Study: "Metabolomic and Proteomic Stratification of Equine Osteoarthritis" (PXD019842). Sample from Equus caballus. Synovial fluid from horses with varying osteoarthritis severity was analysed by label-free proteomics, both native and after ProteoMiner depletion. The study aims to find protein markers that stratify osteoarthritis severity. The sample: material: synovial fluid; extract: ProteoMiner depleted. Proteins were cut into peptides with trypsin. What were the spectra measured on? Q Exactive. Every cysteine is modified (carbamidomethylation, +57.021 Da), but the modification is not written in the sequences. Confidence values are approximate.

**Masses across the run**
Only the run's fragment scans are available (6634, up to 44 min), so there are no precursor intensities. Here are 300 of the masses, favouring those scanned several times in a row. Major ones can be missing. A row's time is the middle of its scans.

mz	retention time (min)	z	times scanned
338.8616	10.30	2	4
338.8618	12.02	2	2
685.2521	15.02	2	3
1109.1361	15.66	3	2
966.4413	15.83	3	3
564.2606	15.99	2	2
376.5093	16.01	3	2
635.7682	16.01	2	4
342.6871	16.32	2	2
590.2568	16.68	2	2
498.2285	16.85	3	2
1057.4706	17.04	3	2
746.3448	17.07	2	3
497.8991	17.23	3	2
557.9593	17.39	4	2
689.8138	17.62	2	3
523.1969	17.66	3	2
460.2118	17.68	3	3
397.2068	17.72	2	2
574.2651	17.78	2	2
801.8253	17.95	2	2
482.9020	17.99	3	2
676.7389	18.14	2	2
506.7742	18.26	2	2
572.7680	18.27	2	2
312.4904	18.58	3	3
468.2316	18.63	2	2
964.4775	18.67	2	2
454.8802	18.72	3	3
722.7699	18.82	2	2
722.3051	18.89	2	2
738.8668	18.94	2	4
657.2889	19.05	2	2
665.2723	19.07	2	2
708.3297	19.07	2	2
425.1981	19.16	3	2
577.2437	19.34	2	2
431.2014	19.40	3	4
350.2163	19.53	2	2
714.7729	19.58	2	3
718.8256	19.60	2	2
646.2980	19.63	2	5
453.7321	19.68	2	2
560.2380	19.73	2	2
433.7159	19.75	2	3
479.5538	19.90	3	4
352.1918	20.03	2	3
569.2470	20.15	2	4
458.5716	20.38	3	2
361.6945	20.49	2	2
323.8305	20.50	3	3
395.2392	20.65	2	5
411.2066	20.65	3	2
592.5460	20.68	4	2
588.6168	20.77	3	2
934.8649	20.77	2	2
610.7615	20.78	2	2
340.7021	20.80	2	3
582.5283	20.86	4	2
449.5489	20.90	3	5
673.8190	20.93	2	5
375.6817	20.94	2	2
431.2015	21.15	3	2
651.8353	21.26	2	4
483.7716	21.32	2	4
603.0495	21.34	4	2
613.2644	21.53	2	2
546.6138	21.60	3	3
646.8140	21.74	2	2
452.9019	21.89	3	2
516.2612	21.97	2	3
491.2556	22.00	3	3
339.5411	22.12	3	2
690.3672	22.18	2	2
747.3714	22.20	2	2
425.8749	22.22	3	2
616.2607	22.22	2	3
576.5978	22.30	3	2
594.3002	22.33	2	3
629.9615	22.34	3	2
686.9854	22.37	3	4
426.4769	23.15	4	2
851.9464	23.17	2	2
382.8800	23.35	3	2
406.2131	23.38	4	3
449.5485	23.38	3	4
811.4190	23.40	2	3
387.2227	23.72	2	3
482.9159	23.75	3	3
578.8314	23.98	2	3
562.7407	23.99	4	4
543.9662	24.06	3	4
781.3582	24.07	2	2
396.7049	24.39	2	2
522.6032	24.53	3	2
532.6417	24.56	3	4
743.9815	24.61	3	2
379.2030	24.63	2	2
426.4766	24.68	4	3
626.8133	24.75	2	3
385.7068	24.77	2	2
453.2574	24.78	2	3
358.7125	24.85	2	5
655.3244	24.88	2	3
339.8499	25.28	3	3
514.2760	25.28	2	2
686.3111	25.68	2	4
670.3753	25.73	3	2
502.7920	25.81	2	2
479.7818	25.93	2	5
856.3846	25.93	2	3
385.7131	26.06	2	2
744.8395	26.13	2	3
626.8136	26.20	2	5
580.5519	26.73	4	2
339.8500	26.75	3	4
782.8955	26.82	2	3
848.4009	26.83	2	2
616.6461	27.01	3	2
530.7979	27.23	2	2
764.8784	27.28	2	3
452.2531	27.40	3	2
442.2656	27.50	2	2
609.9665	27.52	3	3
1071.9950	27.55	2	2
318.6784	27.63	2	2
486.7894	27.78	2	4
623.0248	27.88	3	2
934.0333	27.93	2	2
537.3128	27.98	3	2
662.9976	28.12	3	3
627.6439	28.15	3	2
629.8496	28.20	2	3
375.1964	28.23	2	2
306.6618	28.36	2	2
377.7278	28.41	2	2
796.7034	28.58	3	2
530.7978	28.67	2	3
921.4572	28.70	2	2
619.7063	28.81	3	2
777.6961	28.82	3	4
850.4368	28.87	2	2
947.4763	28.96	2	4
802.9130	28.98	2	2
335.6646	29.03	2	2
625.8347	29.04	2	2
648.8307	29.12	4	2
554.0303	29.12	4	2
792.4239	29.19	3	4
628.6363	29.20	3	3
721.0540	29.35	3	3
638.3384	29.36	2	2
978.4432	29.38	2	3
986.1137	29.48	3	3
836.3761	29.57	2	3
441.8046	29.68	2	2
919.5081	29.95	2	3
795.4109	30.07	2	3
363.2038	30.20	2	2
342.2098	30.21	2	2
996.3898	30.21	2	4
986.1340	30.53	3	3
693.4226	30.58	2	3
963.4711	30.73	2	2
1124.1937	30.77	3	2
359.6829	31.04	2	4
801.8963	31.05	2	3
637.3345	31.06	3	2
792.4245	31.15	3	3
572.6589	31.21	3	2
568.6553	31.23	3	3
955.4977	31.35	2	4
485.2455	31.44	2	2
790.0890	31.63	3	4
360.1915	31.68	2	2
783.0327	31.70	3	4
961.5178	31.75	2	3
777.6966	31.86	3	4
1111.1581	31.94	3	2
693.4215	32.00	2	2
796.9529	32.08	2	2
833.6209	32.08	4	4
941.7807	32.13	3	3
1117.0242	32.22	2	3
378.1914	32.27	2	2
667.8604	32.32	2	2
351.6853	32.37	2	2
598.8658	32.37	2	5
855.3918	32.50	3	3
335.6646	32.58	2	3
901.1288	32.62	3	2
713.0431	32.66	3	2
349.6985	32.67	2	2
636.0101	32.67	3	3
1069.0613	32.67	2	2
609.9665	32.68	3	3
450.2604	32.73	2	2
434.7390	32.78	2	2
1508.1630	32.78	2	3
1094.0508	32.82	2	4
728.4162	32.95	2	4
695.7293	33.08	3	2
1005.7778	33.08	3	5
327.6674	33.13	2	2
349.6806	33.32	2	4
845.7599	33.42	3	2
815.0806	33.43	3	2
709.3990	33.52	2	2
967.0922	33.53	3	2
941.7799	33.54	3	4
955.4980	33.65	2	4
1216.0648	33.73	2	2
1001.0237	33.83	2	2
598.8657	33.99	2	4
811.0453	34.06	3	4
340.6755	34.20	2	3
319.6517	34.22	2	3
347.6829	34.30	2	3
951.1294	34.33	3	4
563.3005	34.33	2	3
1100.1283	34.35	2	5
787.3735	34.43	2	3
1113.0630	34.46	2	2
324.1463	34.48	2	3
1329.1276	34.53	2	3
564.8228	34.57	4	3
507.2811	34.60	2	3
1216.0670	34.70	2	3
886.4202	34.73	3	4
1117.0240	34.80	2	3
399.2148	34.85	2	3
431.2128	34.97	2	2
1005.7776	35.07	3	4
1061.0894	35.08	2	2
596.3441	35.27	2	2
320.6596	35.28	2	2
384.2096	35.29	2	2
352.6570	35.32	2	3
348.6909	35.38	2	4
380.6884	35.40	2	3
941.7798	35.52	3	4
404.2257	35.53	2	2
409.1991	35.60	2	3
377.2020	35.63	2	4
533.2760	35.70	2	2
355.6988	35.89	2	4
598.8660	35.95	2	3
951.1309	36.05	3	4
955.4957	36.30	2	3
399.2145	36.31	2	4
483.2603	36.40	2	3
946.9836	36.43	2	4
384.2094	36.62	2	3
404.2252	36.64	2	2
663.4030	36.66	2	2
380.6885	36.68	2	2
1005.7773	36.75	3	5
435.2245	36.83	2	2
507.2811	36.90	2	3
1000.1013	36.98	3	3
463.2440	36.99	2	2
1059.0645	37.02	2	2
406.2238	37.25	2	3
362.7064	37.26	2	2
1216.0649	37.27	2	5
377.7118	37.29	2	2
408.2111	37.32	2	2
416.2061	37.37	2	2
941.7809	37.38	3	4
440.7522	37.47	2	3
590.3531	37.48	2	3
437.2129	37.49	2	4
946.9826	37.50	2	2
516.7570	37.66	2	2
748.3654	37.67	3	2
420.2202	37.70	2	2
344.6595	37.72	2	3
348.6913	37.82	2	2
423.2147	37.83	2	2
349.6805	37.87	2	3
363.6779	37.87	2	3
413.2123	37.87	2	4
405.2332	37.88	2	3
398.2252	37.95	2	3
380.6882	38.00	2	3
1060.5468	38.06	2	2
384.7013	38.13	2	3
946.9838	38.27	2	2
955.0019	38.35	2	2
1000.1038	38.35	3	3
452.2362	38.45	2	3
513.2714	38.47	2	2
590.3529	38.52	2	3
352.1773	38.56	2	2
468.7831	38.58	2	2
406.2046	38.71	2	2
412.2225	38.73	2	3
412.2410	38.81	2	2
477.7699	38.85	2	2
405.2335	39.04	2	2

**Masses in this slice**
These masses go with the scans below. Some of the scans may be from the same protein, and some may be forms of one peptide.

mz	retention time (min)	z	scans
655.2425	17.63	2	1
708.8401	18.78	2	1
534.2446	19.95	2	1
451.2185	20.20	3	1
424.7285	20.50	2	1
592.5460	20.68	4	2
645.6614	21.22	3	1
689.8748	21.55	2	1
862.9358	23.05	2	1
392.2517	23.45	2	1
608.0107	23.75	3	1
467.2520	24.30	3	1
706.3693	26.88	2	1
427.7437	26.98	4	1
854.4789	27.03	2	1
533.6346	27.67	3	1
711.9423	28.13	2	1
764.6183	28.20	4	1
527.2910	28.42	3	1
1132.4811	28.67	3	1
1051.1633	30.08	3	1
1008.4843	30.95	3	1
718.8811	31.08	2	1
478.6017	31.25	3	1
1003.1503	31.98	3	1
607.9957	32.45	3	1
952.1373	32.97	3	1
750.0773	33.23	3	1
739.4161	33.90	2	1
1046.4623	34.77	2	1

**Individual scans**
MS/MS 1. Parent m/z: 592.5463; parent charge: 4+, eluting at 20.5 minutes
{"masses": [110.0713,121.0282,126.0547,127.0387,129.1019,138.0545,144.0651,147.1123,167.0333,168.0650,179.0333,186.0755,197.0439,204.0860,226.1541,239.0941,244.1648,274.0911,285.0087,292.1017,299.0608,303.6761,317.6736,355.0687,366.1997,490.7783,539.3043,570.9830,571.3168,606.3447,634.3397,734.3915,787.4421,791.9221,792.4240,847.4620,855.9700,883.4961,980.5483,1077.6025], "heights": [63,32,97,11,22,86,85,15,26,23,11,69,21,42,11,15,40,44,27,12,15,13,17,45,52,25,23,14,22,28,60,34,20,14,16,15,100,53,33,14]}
Assigned peaks: 147.1123 y(1) +K, 244.1648 y(2) +P, 883.4961 y(8), 980.5483 y(9) +P, 490.7783 y(9)++, 1077.6025 y(10) +P, 539.3043 y(10)++, 787.4421 y(15)++, 634.3397 b(6), 317.6736 b(6)++, 366.1997 b(7)++ +P, 734.3915 b(14)++, 129.1019 y(1)-H2O, 226.1541 y(2)-H2O, 606.3447 a(6), 138.0545 HexNAc fragment oxonium, 144.0651 HexNAc fragment oxonium, 168.0650 HexNAc-2H2O oxonium, 186.0755 HexNAc-H2O oxonium, 204.0860 HexNAc oxonium, 274.0911 NeuAc-H2O oxonium, 292.1017 NeuAc oxonium, 570.9830 Y0+++, 855.9700 Y0++, 110.0713 immonium H, 571.3168 Y0+++ M+1
ID: HPRGSVPPPSARVEPK + O-linked sugar of composition HexNAc1Hex1NeuAc1 (+656.228 Da) (site open)
Estimated confidence: 90%

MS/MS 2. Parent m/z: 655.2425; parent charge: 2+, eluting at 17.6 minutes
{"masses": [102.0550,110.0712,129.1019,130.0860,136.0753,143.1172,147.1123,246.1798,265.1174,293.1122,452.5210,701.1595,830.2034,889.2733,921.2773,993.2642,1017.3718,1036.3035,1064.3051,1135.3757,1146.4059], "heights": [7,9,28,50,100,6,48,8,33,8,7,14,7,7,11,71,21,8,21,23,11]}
Assigned peaks: 147.1123 y(1) +K, 246.1798 y(2) +V, 1017.3718 y(9), 1146.4059 y(10) +E, 293.1122 b(2) +YE, 993.2642 b(8), 1064.3051 b(9) +A, 129.1019 y(1)-H2O, 130.0860 y(1)-NH3, 265.1174 a(2), 1036.3035 a(9), 102.0550 immonium E, 136.0753 immonium Y
ID: YEGCCEGDAVK and a sodium ion in place of a proton (+21.982 Da), position not fixed by the fragments
Estimated confidence: 90%

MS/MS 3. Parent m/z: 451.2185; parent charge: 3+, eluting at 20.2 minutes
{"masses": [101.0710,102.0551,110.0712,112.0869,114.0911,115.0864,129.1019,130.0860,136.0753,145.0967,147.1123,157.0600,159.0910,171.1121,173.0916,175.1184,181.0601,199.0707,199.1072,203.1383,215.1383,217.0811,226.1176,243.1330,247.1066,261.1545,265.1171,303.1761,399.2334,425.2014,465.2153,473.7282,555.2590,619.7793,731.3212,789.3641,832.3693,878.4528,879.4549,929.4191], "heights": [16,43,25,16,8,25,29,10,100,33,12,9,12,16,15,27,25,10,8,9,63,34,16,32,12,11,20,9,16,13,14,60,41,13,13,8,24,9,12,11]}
Assigned peaks: 175.1184 y(1) +R, 303.1761 y(2) +Q, 425.2014 y(6)++, 473.7282 y(7)++ +P, 555.2590 y(8)++ +Y, 619.7793 y(9)++ +E, 243.1330 b(2) +LE, 731.3212 y(5)-NH3, 832.3693 y(6)-NH3, 929.4191 y(7)-NH3, 465.2153 y(7)-NH3++, 215.1383 a(2), 171.1121 int. PT-CO, 199.1072 int. PT, 101.0710 immonium Q, 102.0551 immonium E, 112.0869 immonium R-NH3, 136.0753 immonium Y
ID: LEYPTCERQR
Estimated confidence: 99%

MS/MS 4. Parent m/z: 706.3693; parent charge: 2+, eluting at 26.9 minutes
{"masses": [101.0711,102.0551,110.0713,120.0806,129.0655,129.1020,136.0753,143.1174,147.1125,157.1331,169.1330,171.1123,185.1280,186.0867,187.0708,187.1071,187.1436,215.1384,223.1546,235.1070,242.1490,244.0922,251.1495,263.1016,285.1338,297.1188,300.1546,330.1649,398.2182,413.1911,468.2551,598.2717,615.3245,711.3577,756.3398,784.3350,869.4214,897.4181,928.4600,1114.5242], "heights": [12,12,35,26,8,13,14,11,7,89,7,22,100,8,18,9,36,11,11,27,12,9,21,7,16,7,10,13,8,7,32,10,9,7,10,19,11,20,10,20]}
Assigned peaks: 468.2551 y(5), 615.3245 y(6) +F, 928.4600 y(9) +GQQ, 1114.5242 y(11) +GE, 185.1280 b(2) +IA, 157.1331 a(2), 129.0655 int. GA, 143.1174 int. IG-CO, 171.1123 int. IG, 186.0867 int. GQ, 187.0708 int. GE, 223.1546 int. HL-CO, 242.1490 int. AIG, 244.0922 int. GEG, 251.1495 int. HL, 285.1338 int. FH, 300.1546 int. IGE, 398.2182 int. FHL, 413.1911 int. QFH, 101.0711 immonium Q, 102.0551 immonium E, 110.0713 immonium H, 120.0806 immonium F
ID: IAIGEGQQFHLGAA
Estimated confidence: 90%

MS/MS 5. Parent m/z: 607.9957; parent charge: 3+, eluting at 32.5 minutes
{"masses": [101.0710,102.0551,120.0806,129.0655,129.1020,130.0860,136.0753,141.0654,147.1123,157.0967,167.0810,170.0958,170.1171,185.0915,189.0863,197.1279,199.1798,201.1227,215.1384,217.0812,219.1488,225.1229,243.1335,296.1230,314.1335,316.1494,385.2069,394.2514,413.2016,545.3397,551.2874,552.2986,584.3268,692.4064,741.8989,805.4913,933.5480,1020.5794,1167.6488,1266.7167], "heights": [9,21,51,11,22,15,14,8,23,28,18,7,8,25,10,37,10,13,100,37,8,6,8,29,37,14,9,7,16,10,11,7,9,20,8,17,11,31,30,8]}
Assigned peaks: 147.1123 y(1) +K, 545.3397 y(4) +RLE, 692.4064 y(5) +F, 805.4913 y(6) +L, 933.5480 y(7) +Q, 1020.5794 y(8) +S, 1167.6488 y(9) +F, 584.3268 y(9)++, 1266.7167 y(10) +V, 741.8989 y(12)++ +SE, 243.1335 b(2) +EL, 129.1020 y(1)-H2O, 130.0860 y(1)-NH3, 225.1229 b(2)-H2O, 102.0551 a(1), 215.1384 a(2), 157.0967 int. PS-CO, 167.0810 int. PS-H2O, 185.0915 int. PS, 189.0863 int. SE-CO, 217.0812 int. SE, 296.1230 int. PSE-H2O, 314.1335 int. PSE, 316.1494 int. SEV, 413.2016 int. PSEV, 101.0710 immonium Q, 120.0806 immonium F
ID: ELPSEVFSQLFRLEK
Estimated confidence: 99%

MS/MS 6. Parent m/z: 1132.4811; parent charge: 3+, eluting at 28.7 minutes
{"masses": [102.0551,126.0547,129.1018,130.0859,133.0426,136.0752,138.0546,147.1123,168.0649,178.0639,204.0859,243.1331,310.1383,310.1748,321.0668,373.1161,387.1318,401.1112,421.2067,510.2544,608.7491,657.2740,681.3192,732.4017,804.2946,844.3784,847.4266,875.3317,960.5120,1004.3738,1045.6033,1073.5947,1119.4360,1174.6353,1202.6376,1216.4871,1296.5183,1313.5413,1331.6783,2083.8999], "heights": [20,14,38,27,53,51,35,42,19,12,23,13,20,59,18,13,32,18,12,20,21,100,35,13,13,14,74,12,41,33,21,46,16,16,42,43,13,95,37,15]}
Assigned peaks: 147.1123 y(1) +K, 310.1748 y(2) +Y, 510.2544 y(4) +AE, 681.3192 y(6) +GN, 844.3784 y(7) +Y, 1119.4360 y(9) +DC, 1216.4871 y(10) +P, 608.7491 y(10)++, 1313.5413 y(11) +P, 657.2740 y(11)++, 732.4017 b(6), 847.4266 b(7) +D, 960.5120 b(8) +L, 1073.5947 b(9) +L, 1202.6376 b(10) +E, 1331.6783 b(11) +E, 129.1018 y(1)-H2O, 130.0859 y(1)-NH3, 421.2067 y(3)-H2O, 1296.5183 y(11)-NH3, 1045.6033 a(9), 1174.6353 a(10), 243.1331 int. LE, 310.1383 int. PPD, 321.0668 int. CC, 373.1161 int. PDC, 102.0551 immonium E, 133.0426 immonium C(cam), 136.0752 immonium Y
ID: IARVYEDLLEECCSTENPPDCYGNAEYK
Estimated confidence: 90%

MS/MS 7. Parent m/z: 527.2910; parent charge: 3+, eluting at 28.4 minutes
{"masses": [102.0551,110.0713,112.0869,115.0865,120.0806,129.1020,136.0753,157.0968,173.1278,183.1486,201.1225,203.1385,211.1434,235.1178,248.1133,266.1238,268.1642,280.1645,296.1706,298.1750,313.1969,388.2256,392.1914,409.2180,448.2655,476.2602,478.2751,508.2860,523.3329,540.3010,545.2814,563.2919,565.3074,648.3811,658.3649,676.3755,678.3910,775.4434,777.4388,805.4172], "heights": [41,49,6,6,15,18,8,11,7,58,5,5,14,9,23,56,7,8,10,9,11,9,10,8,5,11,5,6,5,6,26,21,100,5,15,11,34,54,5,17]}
Assigned peaks: 409.2180 y(3) +RFS, 508.2860 y(4) +V, 565.3074 y(5) +G, 678.3910 y(6) +I, 775.4434 y(7) +P, 388.2256 y(7)++, 266.1238 b(3) +GAH, 476.2602 b(5) +PL, 563.2919 b(6) +S, 676.3755 b(7) +I, 805.4172 b(8) +E, 392.1914 y(3)-NH3, 248.1133 b(3)-H2O, 545.2814 b(6)-H2O, 658.3649 b(7)-H2O, 448.2655 a(5), 648.3811 a(7), 129.1020 int. GV-CO, 157.0968 int. GV, 173.1278 int. LS-CO, 183.1486 int. PL-CO, 201.1225 int. LS, 211.1434 int. PL, 235.1178 int. HP, 268.1642 int. PIG, 280.1645 int. PLS-H2O, 298.1750 int. PLS, 313.1969 int. GVR, 523.3329 int. PIGVR, 540.3010 int. PLSIE, 102.0551 immonium E, 110.0713 immonium H, 112.0869 immonium R-NH3, 120.0806 immonium F
ID: GAHPLSIEPIGVRFS
Estimated confidence: 99%

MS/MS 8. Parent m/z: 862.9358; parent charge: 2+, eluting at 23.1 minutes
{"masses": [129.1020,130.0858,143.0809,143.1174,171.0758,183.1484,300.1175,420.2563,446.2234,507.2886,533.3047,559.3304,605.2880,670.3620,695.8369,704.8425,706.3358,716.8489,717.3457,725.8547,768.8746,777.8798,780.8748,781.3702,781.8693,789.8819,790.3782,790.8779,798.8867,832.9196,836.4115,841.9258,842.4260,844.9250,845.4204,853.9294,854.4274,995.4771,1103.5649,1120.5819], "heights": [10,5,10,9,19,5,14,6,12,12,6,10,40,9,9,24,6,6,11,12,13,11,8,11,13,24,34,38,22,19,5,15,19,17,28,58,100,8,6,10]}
Assigned peaks: 559.3304 y(5), 1120.5819 y(9), 777.8798 y(13)++, 605.2880 b(6), 725.8547 b(13)++, 789.8819 b(14)++ +Q, 129.1020 y(1)-H2O, 130.0858 y(1)-NH3, 670.3620 y(6)-H2O, 1103.5649 y(9)-NH3, 768.8746 y(13)-H2O++, 716.8489 b(13)-H2O++, 717.3457 b(13)-NH3++, 780.8748 b(14)-H2O++, 781.3702 b(14)-NH3++, 143.1174 a(2), 853.9294 parent-H2O++, 854.4274 parent-NH3++, 781.8693 b(14)-NH3++ M+1, 790.3782 b(14)++ M+1, 790.8779 b(14)++ M+2
ID: VAPLSDEFREGARQK + a sodium ion in place of a proton (+21.982 Da) (site open)
Estimated confidence: 40%
Could also be: something else 60%

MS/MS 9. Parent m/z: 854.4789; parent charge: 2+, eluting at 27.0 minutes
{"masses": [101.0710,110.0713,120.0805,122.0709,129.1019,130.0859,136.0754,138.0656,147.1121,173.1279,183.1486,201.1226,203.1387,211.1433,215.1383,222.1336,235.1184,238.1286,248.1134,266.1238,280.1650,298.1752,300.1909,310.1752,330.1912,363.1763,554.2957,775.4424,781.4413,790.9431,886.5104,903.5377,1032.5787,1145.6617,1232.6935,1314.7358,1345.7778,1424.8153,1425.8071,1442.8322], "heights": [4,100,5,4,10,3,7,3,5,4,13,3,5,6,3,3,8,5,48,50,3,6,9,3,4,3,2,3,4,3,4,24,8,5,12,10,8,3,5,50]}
Assigned peaks: 147.1121 y(1) +K, 903.5377 y(8), 1032.5787 y(9) +E, 1145.6617 y(10) +I, 1232.6935 y(11) +S, 1345.7778 y(12) +L, 1442.8322 y(13) +P, 266.1238 b(3) +GAH, 363.1763 b(4) +P, 129.1019 y(1)-H2O, 130.0859 y(1)-NH3, 886.5104 y(8)-NH3, 1424.8153 y(13)-H2O, 1425.8071 y(13)-NH3, 248.1134 b(3)-H2O, 101.0710 a(2), 238.1286 a(3), 173.1279 int. LS-CO, 183.1486 int. PL-CO, 201.1226 int. LS, 211.1433 int. PL, 235.1184 int. HP, 280.1650 int. PLS-H2O, 298.1752 int. PLS, 110.0713 immonium H, 120.0805 immonium F
ID: GAHPLSIEPIGVRFSK
Estimated confidence: 90%

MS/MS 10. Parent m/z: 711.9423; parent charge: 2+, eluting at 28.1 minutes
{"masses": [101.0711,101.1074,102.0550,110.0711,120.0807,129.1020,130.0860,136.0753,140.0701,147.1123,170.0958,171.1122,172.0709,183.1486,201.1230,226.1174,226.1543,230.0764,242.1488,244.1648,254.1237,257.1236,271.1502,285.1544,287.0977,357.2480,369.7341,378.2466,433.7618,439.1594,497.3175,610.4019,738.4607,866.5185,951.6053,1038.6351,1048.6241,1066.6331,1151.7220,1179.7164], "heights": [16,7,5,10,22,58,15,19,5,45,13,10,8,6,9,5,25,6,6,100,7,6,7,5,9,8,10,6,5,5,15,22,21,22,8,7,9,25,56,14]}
Assigned peaks: 147.1123 y(1) +K, 244.1648 y(2) +P, 357.2480 y(3) +L, 271.1502 b(2) +NR, 497.3175 b(4) +LL, 610.4019 b(5) +L, 738.4607 b(6) +Q, 369.7341 b(6)++, 866.5185 b(7) +Q, 433.7618 b(7)++, 1066.6331 b(9) +IS, 1179.7164 b(10) +L, 129.1020 y(1)-H2O, 130.0860 y(1)-NH3, 226.1543 y(2)-H2O, 254.1237 b(2)-NH3, 1048.6241 b(9)-H2O, 1038.6351 a(9), 1151.7220 a(10), 201.1230 int. IS, 242.1488 int. LQ, 257.1236 int. QQ, 101.0711 immonium Q, 101.1074 immonium K
ID: NRLLLQQISLPK
Estimated confidence: 99%

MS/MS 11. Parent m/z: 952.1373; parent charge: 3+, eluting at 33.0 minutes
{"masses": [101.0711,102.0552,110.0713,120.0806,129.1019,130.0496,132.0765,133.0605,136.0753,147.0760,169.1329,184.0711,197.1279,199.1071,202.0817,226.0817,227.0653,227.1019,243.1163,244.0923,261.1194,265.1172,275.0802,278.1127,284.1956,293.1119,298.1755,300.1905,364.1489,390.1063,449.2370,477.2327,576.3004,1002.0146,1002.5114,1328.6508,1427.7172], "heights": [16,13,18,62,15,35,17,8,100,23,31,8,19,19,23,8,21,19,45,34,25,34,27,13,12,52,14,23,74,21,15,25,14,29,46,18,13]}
Assigned peaks: 147.0760 y(1) +Q, 261.1194 y(2) +N, 293.1119 b(2) +YE, 364.1489 b(3) +A, 477.2327 b(4) +L, 576.3004 b(5) +V, 1002.0146 b(17)++, 130.0496 y(1)-NH3, 244.0923 y(2)-NH3, 265.1172 a(2), 449.2370 a(4), 184.0711 int. NS-H2O, 202.0817 int. NS, 278.1127 int. YN, 284.1956 int. ALV, 300.1905 int. VVT, 101.0711 immonium Q, 102.0552 immonium E, 110.0713 immonium H, 120.0806 immonium F, 136.0753 immonium Y, 1002.5114 b(17)++ M+1
ID: YEALVVTHESTIRFLQDIYNSNNQ
Estimated confidence: 90%

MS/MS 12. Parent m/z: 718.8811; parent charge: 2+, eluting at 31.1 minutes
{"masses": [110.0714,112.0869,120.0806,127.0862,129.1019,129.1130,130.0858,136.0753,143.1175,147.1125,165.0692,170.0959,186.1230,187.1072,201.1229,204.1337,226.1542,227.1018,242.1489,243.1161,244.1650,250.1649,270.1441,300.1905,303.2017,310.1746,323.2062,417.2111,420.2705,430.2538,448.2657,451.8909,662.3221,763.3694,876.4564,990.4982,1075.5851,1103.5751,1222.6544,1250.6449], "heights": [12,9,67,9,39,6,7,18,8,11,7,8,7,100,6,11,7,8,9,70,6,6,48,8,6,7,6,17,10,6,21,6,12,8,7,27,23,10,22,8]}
Assigned peaks: 187.1072 y(2) +PA, 662.3221 b(5), 763.3694 b(6) +T, 876.4564 b(7) +I, 990.4982 b(8) +N, 1103.5751 b(9) +L, 1250.6449 b(10) +F, 1075.5851 a(9), 1222.6544 a(10), 112.0869 immonium R-NH3, 120.0806 immonium F, 129.1130 immonium R, 136.0753 immonium Y
ID: NYRIDTINLFPA
Estimated confidence: 99%

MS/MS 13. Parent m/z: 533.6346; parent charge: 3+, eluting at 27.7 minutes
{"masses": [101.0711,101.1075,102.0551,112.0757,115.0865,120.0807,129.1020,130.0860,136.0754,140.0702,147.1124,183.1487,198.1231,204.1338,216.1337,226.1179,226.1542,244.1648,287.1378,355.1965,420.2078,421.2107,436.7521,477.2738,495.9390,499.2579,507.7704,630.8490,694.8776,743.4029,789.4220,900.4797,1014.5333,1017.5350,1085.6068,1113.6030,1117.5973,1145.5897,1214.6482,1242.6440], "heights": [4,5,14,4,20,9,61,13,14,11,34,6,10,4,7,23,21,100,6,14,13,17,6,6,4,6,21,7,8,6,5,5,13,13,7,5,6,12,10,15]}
Assigned peaks: 147.1124 y(1) +K, 244.1648 y(2) +P, 630.8490 y(10)++, 694.8776 y(11)++ +Q, 743.4029 y(12)++ +P, 495.9390 y(12)+++, 129.1020 y(1)-H2O, 130.0860 y(1)-NH3, 226.1542 y(2)-H2O, 355.1965 y(3)-H2O, 183.1487 a(2), 101.0711 immonium Q, 101.1075 immonium K, 102.0551 immonium E, 136.0754 immonium Y
ID: IPQIERYLNVEPK
Estimated confidence: 95%

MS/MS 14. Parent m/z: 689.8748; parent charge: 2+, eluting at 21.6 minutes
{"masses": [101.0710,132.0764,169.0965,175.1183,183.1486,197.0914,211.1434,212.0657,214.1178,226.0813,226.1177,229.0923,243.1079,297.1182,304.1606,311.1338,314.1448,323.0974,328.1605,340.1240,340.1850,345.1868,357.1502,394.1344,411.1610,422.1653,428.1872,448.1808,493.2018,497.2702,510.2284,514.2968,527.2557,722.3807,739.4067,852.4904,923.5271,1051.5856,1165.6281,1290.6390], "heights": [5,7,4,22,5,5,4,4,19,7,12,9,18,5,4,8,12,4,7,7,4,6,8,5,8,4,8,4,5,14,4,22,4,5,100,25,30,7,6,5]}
Assigned peaks: 175.1183 y(1) +R, 304.1606 y(2) +E, 514.2968 y(4) +PI, 739.4067 y(6) +PQ, 852.4904 y(7) +L, 923.5271 y(8) +A, 1051.5856 y(9) +Q, 1165.6281 y(10) +N, 214.1178 b(2) +VN, 328.1605 b(3) +N, 527.2557 b(5) +QA, 497.2702 y(4)-NH3, 722.3807 y(6)-NH3, 197.0914 b(2)-NH3, 311.1338 b(3)-NH3, 510.2284 b(5)-NH3, 183.1486 int. LP-CO, 211.1434 int. LP, 226.1177 int. PQ, 229.0923 int. NN, 243.1079 int. NQ, 314.1448 int. NQA, 340.1850 int. PIE, 357.1502 int. NNQ, 428.1872 int. NNQA, 101.0710 immonium Q
ID: VNNQALPQPIER
Estimated confidence: 99%

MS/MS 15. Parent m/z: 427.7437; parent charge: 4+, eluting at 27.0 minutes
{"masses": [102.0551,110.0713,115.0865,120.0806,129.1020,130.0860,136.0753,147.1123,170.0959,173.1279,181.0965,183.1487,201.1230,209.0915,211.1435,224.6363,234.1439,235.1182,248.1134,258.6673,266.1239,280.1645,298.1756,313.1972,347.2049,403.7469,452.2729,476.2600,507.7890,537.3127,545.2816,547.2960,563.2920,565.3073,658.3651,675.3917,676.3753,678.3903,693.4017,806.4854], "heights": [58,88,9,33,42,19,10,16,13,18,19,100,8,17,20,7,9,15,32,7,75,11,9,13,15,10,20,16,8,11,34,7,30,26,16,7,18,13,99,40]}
Relative to scan 7, the neutral mass is about 128.09 Da heavier. Recurring here: scan 7's b(3), b(5), b(6) and b(7). Shifted by that mass, divided by the ion's charge: that scan's y(3) to 537.3127 (y(4) here), y(5) to 693.4017 (y(6) here), y(6) to 806.4854 (y(7) here), y(7)++ to 452.2729 (y(8)++ here).
Assigned peaks: 147.1123 y(1) +K, 234.1439 y(2) +S, 537.3127 y(4) +RF, 693.4017 y(6) +GV, 347.2049 y(6)++, 806.4854 y(7) +I, 403.7469 y(7)++, 452.2729 y(8)++ +P, 266.1239 b(3) +GAH, 476.2600 b(5) +PL, 563.2920 b(6) +S, 676.3753 b(7) +I, 129.1020 y(1)-H2O, 130.0860 y(1)-NH3, 675.3917 y(6)-H2O, 507.7890 y(9)-H2O++, 248.1134 b(3)-H2O, 545.2816 b(6)-H2O, 658.3651 b(7)-H2O, 173.1279 int. LS-CO, 183.1487 int. PL-CO, 201.1230 int. LS, 211.1435 int. PL, 235.1182 int. HP, 280.1645 int. PLS-H2O, 298.1756 int. PLS, 313.1972 int. GVR, 102.0551 immonium E, 110.0713 immonium H, 120.0806 immonium F
ID: GAHPLSIEPIGVRFSK
Estimated confidence: 99%

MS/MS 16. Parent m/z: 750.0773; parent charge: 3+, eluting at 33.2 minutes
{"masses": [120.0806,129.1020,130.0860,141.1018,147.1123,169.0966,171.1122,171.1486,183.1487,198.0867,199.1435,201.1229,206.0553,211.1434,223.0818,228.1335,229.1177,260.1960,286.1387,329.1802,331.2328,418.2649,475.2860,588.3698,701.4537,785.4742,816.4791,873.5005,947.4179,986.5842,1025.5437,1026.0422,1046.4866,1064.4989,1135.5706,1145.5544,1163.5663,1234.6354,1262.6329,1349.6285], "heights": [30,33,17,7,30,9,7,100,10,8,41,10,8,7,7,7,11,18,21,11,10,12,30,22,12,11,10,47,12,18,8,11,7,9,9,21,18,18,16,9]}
Assigned peaks: 147.1123 y(1) +K, 260.1960 y(2) +I, 331.2328 y(3) +A, 418.2649 y(4) +S, 475.2860 y(5) +G, 588.3698 y(6) +L, 701.4537 y(7) +I, 816.4791 y(8) +D, 873.5005 y(9) +G, 986.5842 y(10) +L, 1025.5437 y(20)++, 199.1435 b(2) +VV, 1163.5663 b(11), 1262.6329 b(12) +V, 129.1020 y(1)-H2O, 130.0860 y(1)-NH3, 201.1229 y(4)-NH3++, 1145.5544 b(11)-H2O, 171.1486 a(2), 1135.5706 a(11), 1234.6354 a(12), 171.1122 int. LG, 229.1177 int. VE, 286.1387 int. LGD, 329.1802 int. LGSA, 120.0806 immonium F, 1026.0422 y(20)++ M+1
ID: VVEESARASFSVLGDILGSAIK
Estimated confidence: 99%

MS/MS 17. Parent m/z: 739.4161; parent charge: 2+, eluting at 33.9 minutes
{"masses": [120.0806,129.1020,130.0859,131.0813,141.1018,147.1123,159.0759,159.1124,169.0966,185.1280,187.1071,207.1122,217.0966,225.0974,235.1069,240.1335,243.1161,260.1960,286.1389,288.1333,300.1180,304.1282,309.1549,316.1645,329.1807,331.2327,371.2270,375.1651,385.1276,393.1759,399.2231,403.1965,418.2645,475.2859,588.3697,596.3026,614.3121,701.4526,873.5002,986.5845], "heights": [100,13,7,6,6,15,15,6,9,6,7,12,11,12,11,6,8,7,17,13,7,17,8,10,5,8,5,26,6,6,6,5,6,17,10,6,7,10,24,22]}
Compared with scan 16, this peptide measures about 770.39 Da lighter. Shared peaks include scan 16's y(2), y(3), y(4), y(5), y(6), y(7), y(9) and y(10). Moved by the same mass: that scan's b(11) to 393.1759 (b(4) here).
Assigned peaks: 147.1123 y(1) +K, 260.1960 y(2) +I, 331.2327 y(3) +A, 418.2645 y(4) +S, 475.2859 y(5) +G, 588.3697 y(6) +L, 701.4526 y(7) +I, 873.5002 y(9) +GD, 986.5845 y(10) +L, 159.0759 b(2) +AS, 393.1759 b(4) +FS, 129.1020 y(1)-H2O, 130.0859 y(1)-NH3, 288.1333 b(3)-H2O, 375.1651 b(4)-H2O, 131.0813 a(2), 159.1124 int. SV-CO, 169.0966 int. SV-H2O, 185.1280 int. AI, 187.1071 int. SV, 207.1122 int. SF-CO, 217.0966 int. SF-H2O, 235.1069 int. SF, 286.1389 int. LGD, 329.1807 int. LGSA, 371.2270 int. ILGS, 399.2231 int. LGDI, 120.0806 immonium F
ID: ASFSVLGDILGSAIK
Estimated confidence: 99%

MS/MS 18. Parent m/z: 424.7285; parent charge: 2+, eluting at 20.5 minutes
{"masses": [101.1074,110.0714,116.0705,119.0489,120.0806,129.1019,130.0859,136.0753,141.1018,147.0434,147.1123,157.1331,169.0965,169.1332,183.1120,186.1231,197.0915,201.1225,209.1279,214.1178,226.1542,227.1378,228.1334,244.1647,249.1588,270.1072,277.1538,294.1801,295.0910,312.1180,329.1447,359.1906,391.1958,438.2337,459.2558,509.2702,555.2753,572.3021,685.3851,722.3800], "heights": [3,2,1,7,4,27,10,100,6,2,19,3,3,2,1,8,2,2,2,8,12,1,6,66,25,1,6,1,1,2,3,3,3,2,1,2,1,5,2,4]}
Assigned peaks: 147.1123 y(1) +K, 294.1801 y(2) +F, 226.1542 b(2) +KP, 555.2753 b(5) +DDV, 129.1019 y(1)-H2O, 130.0859 y(1)-NH3, 277.1538 y(2)-NH3, 209.1279 b(2)-NH3, 101.1074 a(1), 120.0806 immonium F
ID: KPDDVFK
Estimated confidence: 85%
Could also be: something else 15%

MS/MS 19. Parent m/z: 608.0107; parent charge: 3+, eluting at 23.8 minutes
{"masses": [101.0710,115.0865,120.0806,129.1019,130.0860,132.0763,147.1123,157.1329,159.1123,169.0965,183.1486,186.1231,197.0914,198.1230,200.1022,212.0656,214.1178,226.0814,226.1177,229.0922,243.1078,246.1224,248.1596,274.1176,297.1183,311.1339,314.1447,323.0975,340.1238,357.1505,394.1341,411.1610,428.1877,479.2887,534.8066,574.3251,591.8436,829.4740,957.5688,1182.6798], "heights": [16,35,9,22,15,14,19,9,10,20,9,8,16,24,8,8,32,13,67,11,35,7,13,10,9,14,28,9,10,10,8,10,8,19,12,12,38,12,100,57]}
Compared with scan 14, this peptide measures about 443.28 Da heavier. The peaks in common include that scan's b(2). Shifted by that mass: scan 14's y(4) to 957.5688 (y(8) here), y(6) to 1182.6798 (y(10) here).
Assigned peaks: 147.1123 y(1) +K, 248.1596 y(2) +T, 957.5688 y(8), 479.2887 y(8)++, 1182.6798 y(10) +PQ, 591.8436 y(10)++, 214.1178 b(2) +VN, 129.1019 y(1)-H2O, 130.0860 y(1)-NH3, 534.8066 y(9)-NH3++, 197.0914 b(2)-NH3, 311.1339 b(3)-NH3, 186.1231 a(2), 198.1230 int. PQ-CO, 200.1022 int. QA, 226.1177 int. PQ, 229.0922 int. NN, 243.1078 int. NQ, 314.1447 int. NQA, 357.1505 int. NNQ, 428.1877 int. NNQA, 101.0710 immonium Q
ID: VNNQALPQPIERTITK
Estimated confidence: 90%

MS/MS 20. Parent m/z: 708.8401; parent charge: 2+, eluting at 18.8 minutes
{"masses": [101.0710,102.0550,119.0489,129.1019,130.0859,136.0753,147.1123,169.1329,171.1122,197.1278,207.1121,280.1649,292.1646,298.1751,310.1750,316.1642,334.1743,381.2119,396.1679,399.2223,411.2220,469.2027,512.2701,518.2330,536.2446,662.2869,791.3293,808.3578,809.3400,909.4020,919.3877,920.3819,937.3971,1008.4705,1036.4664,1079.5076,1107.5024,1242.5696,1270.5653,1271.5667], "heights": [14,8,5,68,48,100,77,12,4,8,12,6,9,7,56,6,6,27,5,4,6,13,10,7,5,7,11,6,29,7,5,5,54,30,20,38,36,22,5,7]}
Assigned peaks: 147.1123 y(1) +K, 310.1750 y(2) +Y, 381.2119 y(3) +A, 536.2446 b(4), 809.3400 b(7) +SGE, 937.3971 b(8) +Q, 469.2027 b(8)++, 1036.4664 b(9) +V, 1107.5024 b(10) +A, 1270.5653 b(11) +Y, 129.1019 y(1)-H2O, 130.0859 y(1)-NH3, 292.1646 y(2)-H2O, 518.2330 b(4)-H2O, 662.2869 b(6)-H2O, 791.3293 b(7)-H2O, 396.1679 b(7)-H2O++, 919.3877 b(8)-H2O, 102.0550 a(1), 909.4020 a(8), 1008.4705 a(9), 1079.5076 a(10), 1242.5696 a(11), 171.1122 int. VA, 334.1743 int. VAY, 101.0710 immonium Q, 136.0753 immonium Y, 1271.5667 b(11) M+1
ID: ESYRSGEQVAYK
Estimated confidence: 99%

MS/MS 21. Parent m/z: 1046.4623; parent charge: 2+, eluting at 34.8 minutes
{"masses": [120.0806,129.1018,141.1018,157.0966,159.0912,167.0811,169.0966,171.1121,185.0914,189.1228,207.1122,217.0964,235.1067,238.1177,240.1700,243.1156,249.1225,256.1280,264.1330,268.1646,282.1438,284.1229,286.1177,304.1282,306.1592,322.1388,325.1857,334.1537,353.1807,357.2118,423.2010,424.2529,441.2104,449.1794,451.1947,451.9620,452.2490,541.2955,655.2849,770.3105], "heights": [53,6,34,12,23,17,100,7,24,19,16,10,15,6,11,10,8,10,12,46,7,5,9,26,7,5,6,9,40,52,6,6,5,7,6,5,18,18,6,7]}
Assigned peaks: 189.1228 y(2) +VA, 357.2118 y(4) +PA, 541.2955 y(6) +PS, 235.1067 b(2) +FS, 322.1388 b(3) +S, 655.2849 b(5) +FW, 770.3105 b(6) +D, 171.1121 y(2)-H2O, 217.0964 b(2)-H2O, 304.1282 b(3)-H2O, 451.1947 b(4)-H2O, 207.1122 a(2), 238.1177 int. SPA-H2O, 256.1280 int. SPA, 264.1330 int. PSP-H2O, 268.1646 int. PAV, 282.1438 int. PSP, 353.1807 int. PSPA, 449.1794 int. FWD, 452.2490 int. PSPAV, 120.0806 immonium F, 159.0912 immonium W
ID: FSSFWDSTFEDTTPSPAVA
Estimated confidence: 90%

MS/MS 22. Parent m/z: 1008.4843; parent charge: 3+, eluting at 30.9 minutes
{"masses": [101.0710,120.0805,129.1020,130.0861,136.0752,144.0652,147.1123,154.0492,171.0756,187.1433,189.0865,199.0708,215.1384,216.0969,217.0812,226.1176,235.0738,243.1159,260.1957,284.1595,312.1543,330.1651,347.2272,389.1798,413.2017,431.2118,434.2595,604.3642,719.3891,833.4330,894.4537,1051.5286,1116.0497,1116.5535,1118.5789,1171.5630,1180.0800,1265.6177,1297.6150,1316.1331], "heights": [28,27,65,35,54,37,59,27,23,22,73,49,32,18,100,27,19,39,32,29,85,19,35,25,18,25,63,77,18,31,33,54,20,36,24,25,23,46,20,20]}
Assigned peaks: 147.1123 y(1) +K, 260.1957 y(2) +L, 347.2272 y(3) +S, 434.2595 y(4) +S, 604.3642 y(6) +GL, 719.3891 y(7) +D, 833.4330 y(8) +N, 1118.5789 y(10) +WV, 894.4537 y(16)++, 1051.5286 y(19)++ +SQV, 1116.0497 y(20)++ +E, 1180.0800 y(21)++ +Q, 217.0812 b(2) +DT, 330.1651 b(3) +L, 431.2118 b(4) +T, 129.1020 y(1)-H2O, 130.0861 y(1)-NH3, 1171.5630 y(21)-NH3++, 199.0708 b(2)-H2O, 312.1543 b(3)-H2O, 413.2017 b(4)-H2O, 189.0865 a(2), 187.1433 int. TL-CO, 215.1384 int. TL, 216.0969 int. SQ, 235.0738 int. SM(ox), 101.0710 immonium Q, 1116.5535 y(20)++ M+1
ID: DTLTSM(ox)QESQVAQQARDWVNDGLSSLK
Estimated confidence: 99%

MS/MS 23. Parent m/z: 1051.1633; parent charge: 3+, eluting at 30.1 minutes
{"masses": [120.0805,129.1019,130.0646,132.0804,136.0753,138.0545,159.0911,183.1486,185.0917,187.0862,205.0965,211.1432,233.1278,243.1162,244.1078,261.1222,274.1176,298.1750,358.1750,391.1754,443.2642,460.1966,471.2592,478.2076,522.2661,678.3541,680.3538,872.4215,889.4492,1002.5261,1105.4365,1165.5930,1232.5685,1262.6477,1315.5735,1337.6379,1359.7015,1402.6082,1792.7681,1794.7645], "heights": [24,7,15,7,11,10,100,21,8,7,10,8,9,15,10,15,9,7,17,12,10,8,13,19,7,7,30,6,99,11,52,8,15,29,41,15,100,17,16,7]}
Assigned peaks: 522.2661 y(4), 678.3541 y(6) +GV, 889.4492 y(8) +PN, 1002.5261 y(9) +I, 1165.5930 y(10) +Y, 1262.6477 y(11) +P, 1359.7015 y(12) +P, 680.3538 y(12)++, 1232.5685 y(21)++, 1337.6379 y(23)++ +PI, 205.0965 b(2) +FG, 391.1754 b(3) +W, 478.2076 b(4) +S, 872.4215 b(8), 1792.7681 b(15), 187.0862 b(2)-H2O, 460.1966 b(4)-H2O, 183.1486 int. PI-CO, 185.0917 int. SP, 211.1432 int. PI, 233.1278 int. PY-CO, 244.1078 int. GW, 261.1222 int. PY, 274.1176 int. WS, 298.1750 int. SPI, 358.1750 int. PPY, 471.2592 int. PPYI, 120.0805 immonium F, 136.0753 immonium Y, 159.0911 immonium W
ID: FGWSPIPSCREVTCDPPYIPNGVYSPR
Estimated confidence: 90%

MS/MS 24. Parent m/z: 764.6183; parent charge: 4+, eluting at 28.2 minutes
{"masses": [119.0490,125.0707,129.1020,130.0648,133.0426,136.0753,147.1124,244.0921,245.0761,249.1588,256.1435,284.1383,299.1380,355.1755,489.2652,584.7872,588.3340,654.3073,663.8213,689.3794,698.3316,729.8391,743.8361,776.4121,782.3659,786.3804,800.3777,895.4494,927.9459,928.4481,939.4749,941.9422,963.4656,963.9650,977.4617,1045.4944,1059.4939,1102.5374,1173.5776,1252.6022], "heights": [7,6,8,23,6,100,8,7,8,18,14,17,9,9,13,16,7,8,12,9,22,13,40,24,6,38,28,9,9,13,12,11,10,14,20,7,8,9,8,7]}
Assigned peaks: 147.1124 y(1) +K, 489.2652 y(4) +DQV, 588.3340 y(5) +V, 689.3794 y(6) +T, 776.4121 y(7) +S, 939.4749 y(8) +Y, 1102.5374 y(9) +Y, 1173.5776 y(10) +A, 782.3659 y(20)+++, 584.7872 b(11)++, 663.8213 b(13)++ +SA, 743.8361 b(14)++ +C, 800.3777 b(15)++ +I, 941.9422 b(17)++ +PW, 977.4617 b(18)++ +A, 129.1020 y(1)-H2O, 244.0921 int. DQ, 245.0761 int. ED, 256.1435 int. PW-CO, 284.1383 int. PW, 355.1755 int. PWA, 133.0426 immonium C(cam), 136.0753 immonium Y
ID: IPERSGAGREDSACIPWAYYSTVDQVK
Estimated confidence: 99%

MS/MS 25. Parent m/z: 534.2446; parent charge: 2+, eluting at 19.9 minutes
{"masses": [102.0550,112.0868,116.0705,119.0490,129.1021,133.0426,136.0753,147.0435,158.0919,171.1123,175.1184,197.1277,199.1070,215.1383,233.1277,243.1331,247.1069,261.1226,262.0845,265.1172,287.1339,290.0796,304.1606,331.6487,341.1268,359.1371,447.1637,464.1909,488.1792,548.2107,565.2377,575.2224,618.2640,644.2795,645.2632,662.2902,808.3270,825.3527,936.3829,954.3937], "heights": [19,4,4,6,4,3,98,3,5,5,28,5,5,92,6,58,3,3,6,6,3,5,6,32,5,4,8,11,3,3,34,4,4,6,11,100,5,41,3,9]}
Against scan 3, the neutral mass is about 284.16 Da lighter. Recurring here: scan 3's b(2) and y(1). Moved by the same mass, divided by the ion's charge: scan 3's y(7)++ to 331.6487 (y(5)++ here).
Assigned peaks: 175.1184 y(1) +R, 304.1606 y(2) +E, 464.1909 y(3) +C, 565.2377 y(4) +T, 662.2902 y(5) +P, 331.6487 y(5)++, 825.3527 y(6) +Y, 954.3937 y(7) +E, 243.1331 b(2) +LE, 158.0919 y(1)-NH3, 287.1339 y(2)-NH3, 447.1637 y(3)-NH3, 548.2107 y(4)-NH3, 644.2795 y(5)-H2O, 645.2632 y(5)-NH3, 808.3270 y(6)-NH3, 936.3829 y(7)-H2O, 215.1383 a(2), 171.1123 int. PT-CO, 199.1070 int. PT, 233.1277 int. YP-CO, 261.1226 int. YP, 262.0845 int. TC, 290.0796 int. CE, 341.1268 int. PTC-H2O, 359.1371 int. PTC, 488.1792 int. PTCE, 102.0550 immonium E, 112.0868 immonium R-NH3, 133.0426 immonium C(cam), 136.0753 immonium Y
ID: LEYPTCER
Estimated confidence: 99%

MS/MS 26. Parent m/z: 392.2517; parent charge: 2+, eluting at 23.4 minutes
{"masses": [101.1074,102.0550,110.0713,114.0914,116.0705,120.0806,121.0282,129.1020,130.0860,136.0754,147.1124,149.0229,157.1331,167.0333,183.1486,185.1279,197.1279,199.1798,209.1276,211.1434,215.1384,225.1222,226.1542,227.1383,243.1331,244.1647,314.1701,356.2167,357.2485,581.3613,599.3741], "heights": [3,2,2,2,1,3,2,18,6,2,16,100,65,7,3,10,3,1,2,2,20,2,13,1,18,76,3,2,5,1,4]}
Assigned peaks: 147.1124 y(1) +K, 244.1647 y(2) +P, 357.2485 y(3) +L, 599.3741 y(5) +EL, 185.1279 b(2) +AL, 314.1701 b(3) +E, 129.1020 y(1)-H2O, 130.0860 y(1)-NH3, 226.1542 y(2)-H2O, 227.1383 y(2)-NH3, 581.3613 y(5)-H2O, 157.1331 a(2), 183.1486 int. LP-CO, 211.1434 int. LP, 215.1384 int. LE-CO, 225.1222 int. LE-H2O, 243.1331 int. LE, 356.2167 int. LEL, 101.1074 immonium K, 102.0550 immonium E
ID: ALELLPK
Estimated confidence: 98%

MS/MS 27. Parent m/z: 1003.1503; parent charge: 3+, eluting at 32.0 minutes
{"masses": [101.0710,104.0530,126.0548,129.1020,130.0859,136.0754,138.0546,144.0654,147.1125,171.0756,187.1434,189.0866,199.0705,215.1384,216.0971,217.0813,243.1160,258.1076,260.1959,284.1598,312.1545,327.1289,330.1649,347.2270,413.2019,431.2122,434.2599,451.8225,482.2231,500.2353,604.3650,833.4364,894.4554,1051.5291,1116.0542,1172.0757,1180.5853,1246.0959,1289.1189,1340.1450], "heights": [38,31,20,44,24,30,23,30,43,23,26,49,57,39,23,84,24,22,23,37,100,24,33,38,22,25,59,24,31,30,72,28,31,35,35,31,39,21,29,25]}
Relative to scan 22, this peptide measures about 16.00 Da lighter. Shared peaks include that scan's y(2), y(3), y(4), y(6), y(8), y(16)++, y(19)++ and y(20)++.
Assigned peaks: 147.1125 y(1) +K, 260.1959 y(2) +L, 347.2270 y(3) +S, 434.2599 y(4) +S, 604.3650 y(6) +GL, 833.4364 y(8) +ND, 894.4554 y(16)++, 1051.5291 y(19)++ +SQV, 1116.0542 y(20)++ +E, 1289.1189 y(23)++ +SMQ, 217.0813 b(2) +DT, 330.1649 b(3) +L, 431.2122 b(4) +T, 129.1020 y(1)-H2O, 130.0859 y(1)-NH3, 199.0705 b(2)-H2O, 312.1545 b(3)-H2O, 413.2019 b(4)-H2O, 500.2353 b(5)-H2O, 189.0866 a(2), 187.1434 int. TL-CO, 215.1384 int. TL, 216.0971 int. SQ, 258.1076 int. QE, 101.0710 immonium Q, 104.0530 immonium M
ID: DTLTSMQESQVAQQARDWVNDGLSSLK
Estimated confidence: 90%

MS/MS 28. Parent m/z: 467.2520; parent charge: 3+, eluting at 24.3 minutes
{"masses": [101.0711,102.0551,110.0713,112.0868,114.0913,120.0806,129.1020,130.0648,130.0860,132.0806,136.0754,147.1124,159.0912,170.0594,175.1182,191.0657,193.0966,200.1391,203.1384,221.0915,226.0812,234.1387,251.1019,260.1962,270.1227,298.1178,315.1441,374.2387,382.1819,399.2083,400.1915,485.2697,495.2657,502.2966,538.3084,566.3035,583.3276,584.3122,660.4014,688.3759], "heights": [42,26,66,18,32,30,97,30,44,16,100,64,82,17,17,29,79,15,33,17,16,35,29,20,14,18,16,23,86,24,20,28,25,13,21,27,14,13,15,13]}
Assigned peaks: 147.1124 y(1) +K, 260.1962 y(2) +L, 374.2387 y(3) +N, 502.2966 y(4) +Q, 688.3759 y(5) +W, 400.1915 b(3) +ENR, 584.3122 b(5) +IA, 129.1020 y(1)-H2O, 130.0860 y(1)-NH3, 485.2697 y(4)-NH3, 226.0812 b(2)-H2O, 382.1819 b(3)-H2O, 495.2657 b(4)-H2O, 566.3035 b(5)-H2O, 102.0551 a(1), 101.0711 immonium Q, 112.0868 immonium R-NH3, 159.0912 immonium W
ID: ENRIAQWQNLK
Estimated confidence: 99%

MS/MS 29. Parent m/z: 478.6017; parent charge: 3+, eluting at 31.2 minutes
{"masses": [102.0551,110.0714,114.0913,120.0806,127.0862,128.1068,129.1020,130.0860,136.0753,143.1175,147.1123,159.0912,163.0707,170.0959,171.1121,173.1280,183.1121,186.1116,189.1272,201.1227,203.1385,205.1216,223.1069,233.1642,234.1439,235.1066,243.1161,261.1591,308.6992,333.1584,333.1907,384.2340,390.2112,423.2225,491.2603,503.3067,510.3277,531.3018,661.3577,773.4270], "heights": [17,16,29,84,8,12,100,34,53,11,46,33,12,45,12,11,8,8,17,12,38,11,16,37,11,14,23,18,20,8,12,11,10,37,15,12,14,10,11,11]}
Assigned peaks: 147.1123 y(1) +K, 333.1907 y(2) +W, 390.2112 y(3) +G, 491.2603 y(4) +T, 661.3577 y(6) +AV, 384.2340 b(3) +INR, 531.3018 b(4) +F, 773.4270 b(6) +IE, 129.1020 y(1)-H2O, 130.0860 y(1)-NH3, 503.3067 a(4), 102.0551 immonium E, 120.0806 immonium F, 159.0912 immonium W
ID: INRFIEAVTGWK
Estimated confidence: 99%

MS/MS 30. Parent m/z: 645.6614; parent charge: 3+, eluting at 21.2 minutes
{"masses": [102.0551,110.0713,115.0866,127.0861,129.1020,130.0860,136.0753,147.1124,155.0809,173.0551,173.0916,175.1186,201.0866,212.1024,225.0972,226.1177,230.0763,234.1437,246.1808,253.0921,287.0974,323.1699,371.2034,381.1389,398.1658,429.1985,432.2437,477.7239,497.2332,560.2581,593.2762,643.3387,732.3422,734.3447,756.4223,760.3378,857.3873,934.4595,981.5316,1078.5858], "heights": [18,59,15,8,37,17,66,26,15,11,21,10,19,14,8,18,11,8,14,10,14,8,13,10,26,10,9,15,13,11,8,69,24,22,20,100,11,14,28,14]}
Assigned peaks: 147.1124 y(1) +K, 246.1808 y(2) +V, 432.2437 y(4) +GE, 643.3387 y(6) +PN, 756.4223 y(7) +L, 981.5316 y(9) +PQ, 1078.5858 y(10) +P, 201.0866 b(2) +AE, 760.3378 b(7), 857.3873 b(8) +P, 429.1985 b(8)++, 477.7239 b(9)++ +P, 129.1020 y(1)-H2O, 130.0860 y(1)-NH3, 173.0916 a(2), 732.3422 a(7), 127.0861 int. GP-CO, 155.0809 int. GP, 212.1024 int. PN, 226.1177 int. PQ, 323.1699 int. PPQ, 398.1658 int. PNGE, 497.2332 int. PNGEV, 102.0551 immonium E
ID: AEVRSCGPPPQLPNGEVK
Estimated confidence: 99%
Likely co-fragmented peptide: DGGGASLAEYHSK, charge 2, m/z 646.30; its peaks: 173.0551 b(2), 230.0763 b(3), 234.1437 y(2), 287.0974 b(4), 371.2034 y(3), 734.3447 y(6), 934.4595 y(8)

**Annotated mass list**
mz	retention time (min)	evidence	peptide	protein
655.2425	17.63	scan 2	YEGCCEGDAVK plus a sodium ion in place of a proton (+21.982 Da), site not determined	AFM
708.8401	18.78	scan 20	ESYRSGEQVAYK	CFH
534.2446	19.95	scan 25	LEYPTCER	CFH
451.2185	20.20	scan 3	LEYPTCERQR	CFH
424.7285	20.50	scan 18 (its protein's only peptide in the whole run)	KPDDVFK	DNAJB7 (rests on one peptide)
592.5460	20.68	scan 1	HPRGSVPPPSARVEPK + O-linked sugar of composition HexNAc1Hex1NeuAc1 (+656.228 Da) (site open)	Ceruloplasmin (F6PQ46)
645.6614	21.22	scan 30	AEVRSCGPPPQLPNGEVK	CFH
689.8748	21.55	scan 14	VNNQALPQPIER	IGHC1
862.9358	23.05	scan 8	VAPLSDEFREGARQK and a sodium ion in place of a proton (+21.982 Da), position not fixed by the fragments (only a guess)	APOA1, if the peptide is right
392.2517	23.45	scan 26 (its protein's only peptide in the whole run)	ALELLPK	IKBKB (rests on one peptide)
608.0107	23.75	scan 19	VNNQALPQPIERTITK	IGHC1
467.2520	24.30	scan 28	ENRIAQWQNLK	A2M
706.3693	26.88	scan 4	IAIGEGQQFHLGAA	FGG
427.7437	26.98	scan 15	GAHPLSIEPIGVRFSK	Ceruloplasmin (F6PQ46)
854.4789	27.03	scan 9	GAHPLSIEPIGVRFSK	Ceruloplasmin (F6PQ46)
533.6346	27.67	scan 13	IPQIERYLNVEPK	CFH
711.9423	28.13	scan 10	NRLLLQQISLPK	A2M
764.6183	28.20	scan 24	IPERSGAGREDSACIPWAYYSTVDQVK	Ceruloplasmin (F6PQ46)
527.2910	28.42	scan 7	GAHPLSIEPIGVRFS	Ceruloplasmin (F6PQ46)
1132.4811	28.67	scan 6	IARVYEDLLEECCSTENPPDCYGNAEYK	AFM
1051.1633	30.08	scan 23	FGWSPIPSCREVTCDPPYIPNGVYSPR	CFH
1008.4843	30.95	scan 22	DTLTSM(ox)QESQVAQQARDWVNDGLSSLK	APOC3
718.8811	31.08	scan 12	NYRIDTINLFPA	Ceruloplasmin (F6PQ46)
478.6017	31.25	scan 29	INRFIEAVTGWK	AGT
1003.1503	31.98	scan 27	DTLTSMQESQVAQQARDWVNDGLSSLK	APOC3
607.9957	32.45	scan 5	ELPSEVFSQLFRLEK	CPN2
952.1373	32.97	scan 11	YEALVVTHESTIRFLQDIYNSNNQ	FGG
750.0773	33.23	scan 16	VVEESARASFSVLGDILGSAIK	A2M
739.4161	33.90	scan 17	ASFSVLGDILGSAIK	A2M
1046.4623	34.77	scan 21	FSSFWDSTFEDTTPSPAVA	APOC3

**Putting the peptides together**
- Scans 1, 7, 9, 12, 15 and 24: 5 peptides of Ceruloplasmin (CP, F6PQ46). These scans cover residues 307-318, 468-483, 496-511 and 859-885 of its 1066 residues.
- Scans 2 and 6: 2 peptides of Afamin (AFM, F7B3I5). These scans cover residues 266-276 and 373-400 of its 604 residues.
- Scans 3, 13, 20, 23, 25 and 30: 6 peptides of Complement factor H (CFH, F7E3H8). These scans cover residues 262-288, 579-591, 633-650, 1020-1031 and 1178-1187 of its 1192 residues.
- Scans 4 and 11: 2 peptides of Fibrinogen gamma chain (FGG, F6W2Y1). These scans cover residues 122-145 and 425-438 of its 444 residues.
- Scans 10 and 28: 2 peptides of Alpha-2-macroglobulin (A2M, F6RI47). These scans cover residues 172-182 and 1298-1309 of its 1476 residues.
- Scans 14 and 19: 2 peptides of Immunoglobulin gamma 1 heavy chain constant region (IGHC1, Q95M34). These scans cover residues 211-226 of its 337 residues.
- Scans 16 and 17: 2 peptides of Alpha-2-macroglobulin (A2M, F6QAD8). These scans cover residues 934-955 of its 1467 residues.
- Scans 21, 22 and 27: 2 peptides of Apolipoprotein C-III (APOC3, P0DN28). These scans cover residues 43-69 and 79-97 of its 97 residues.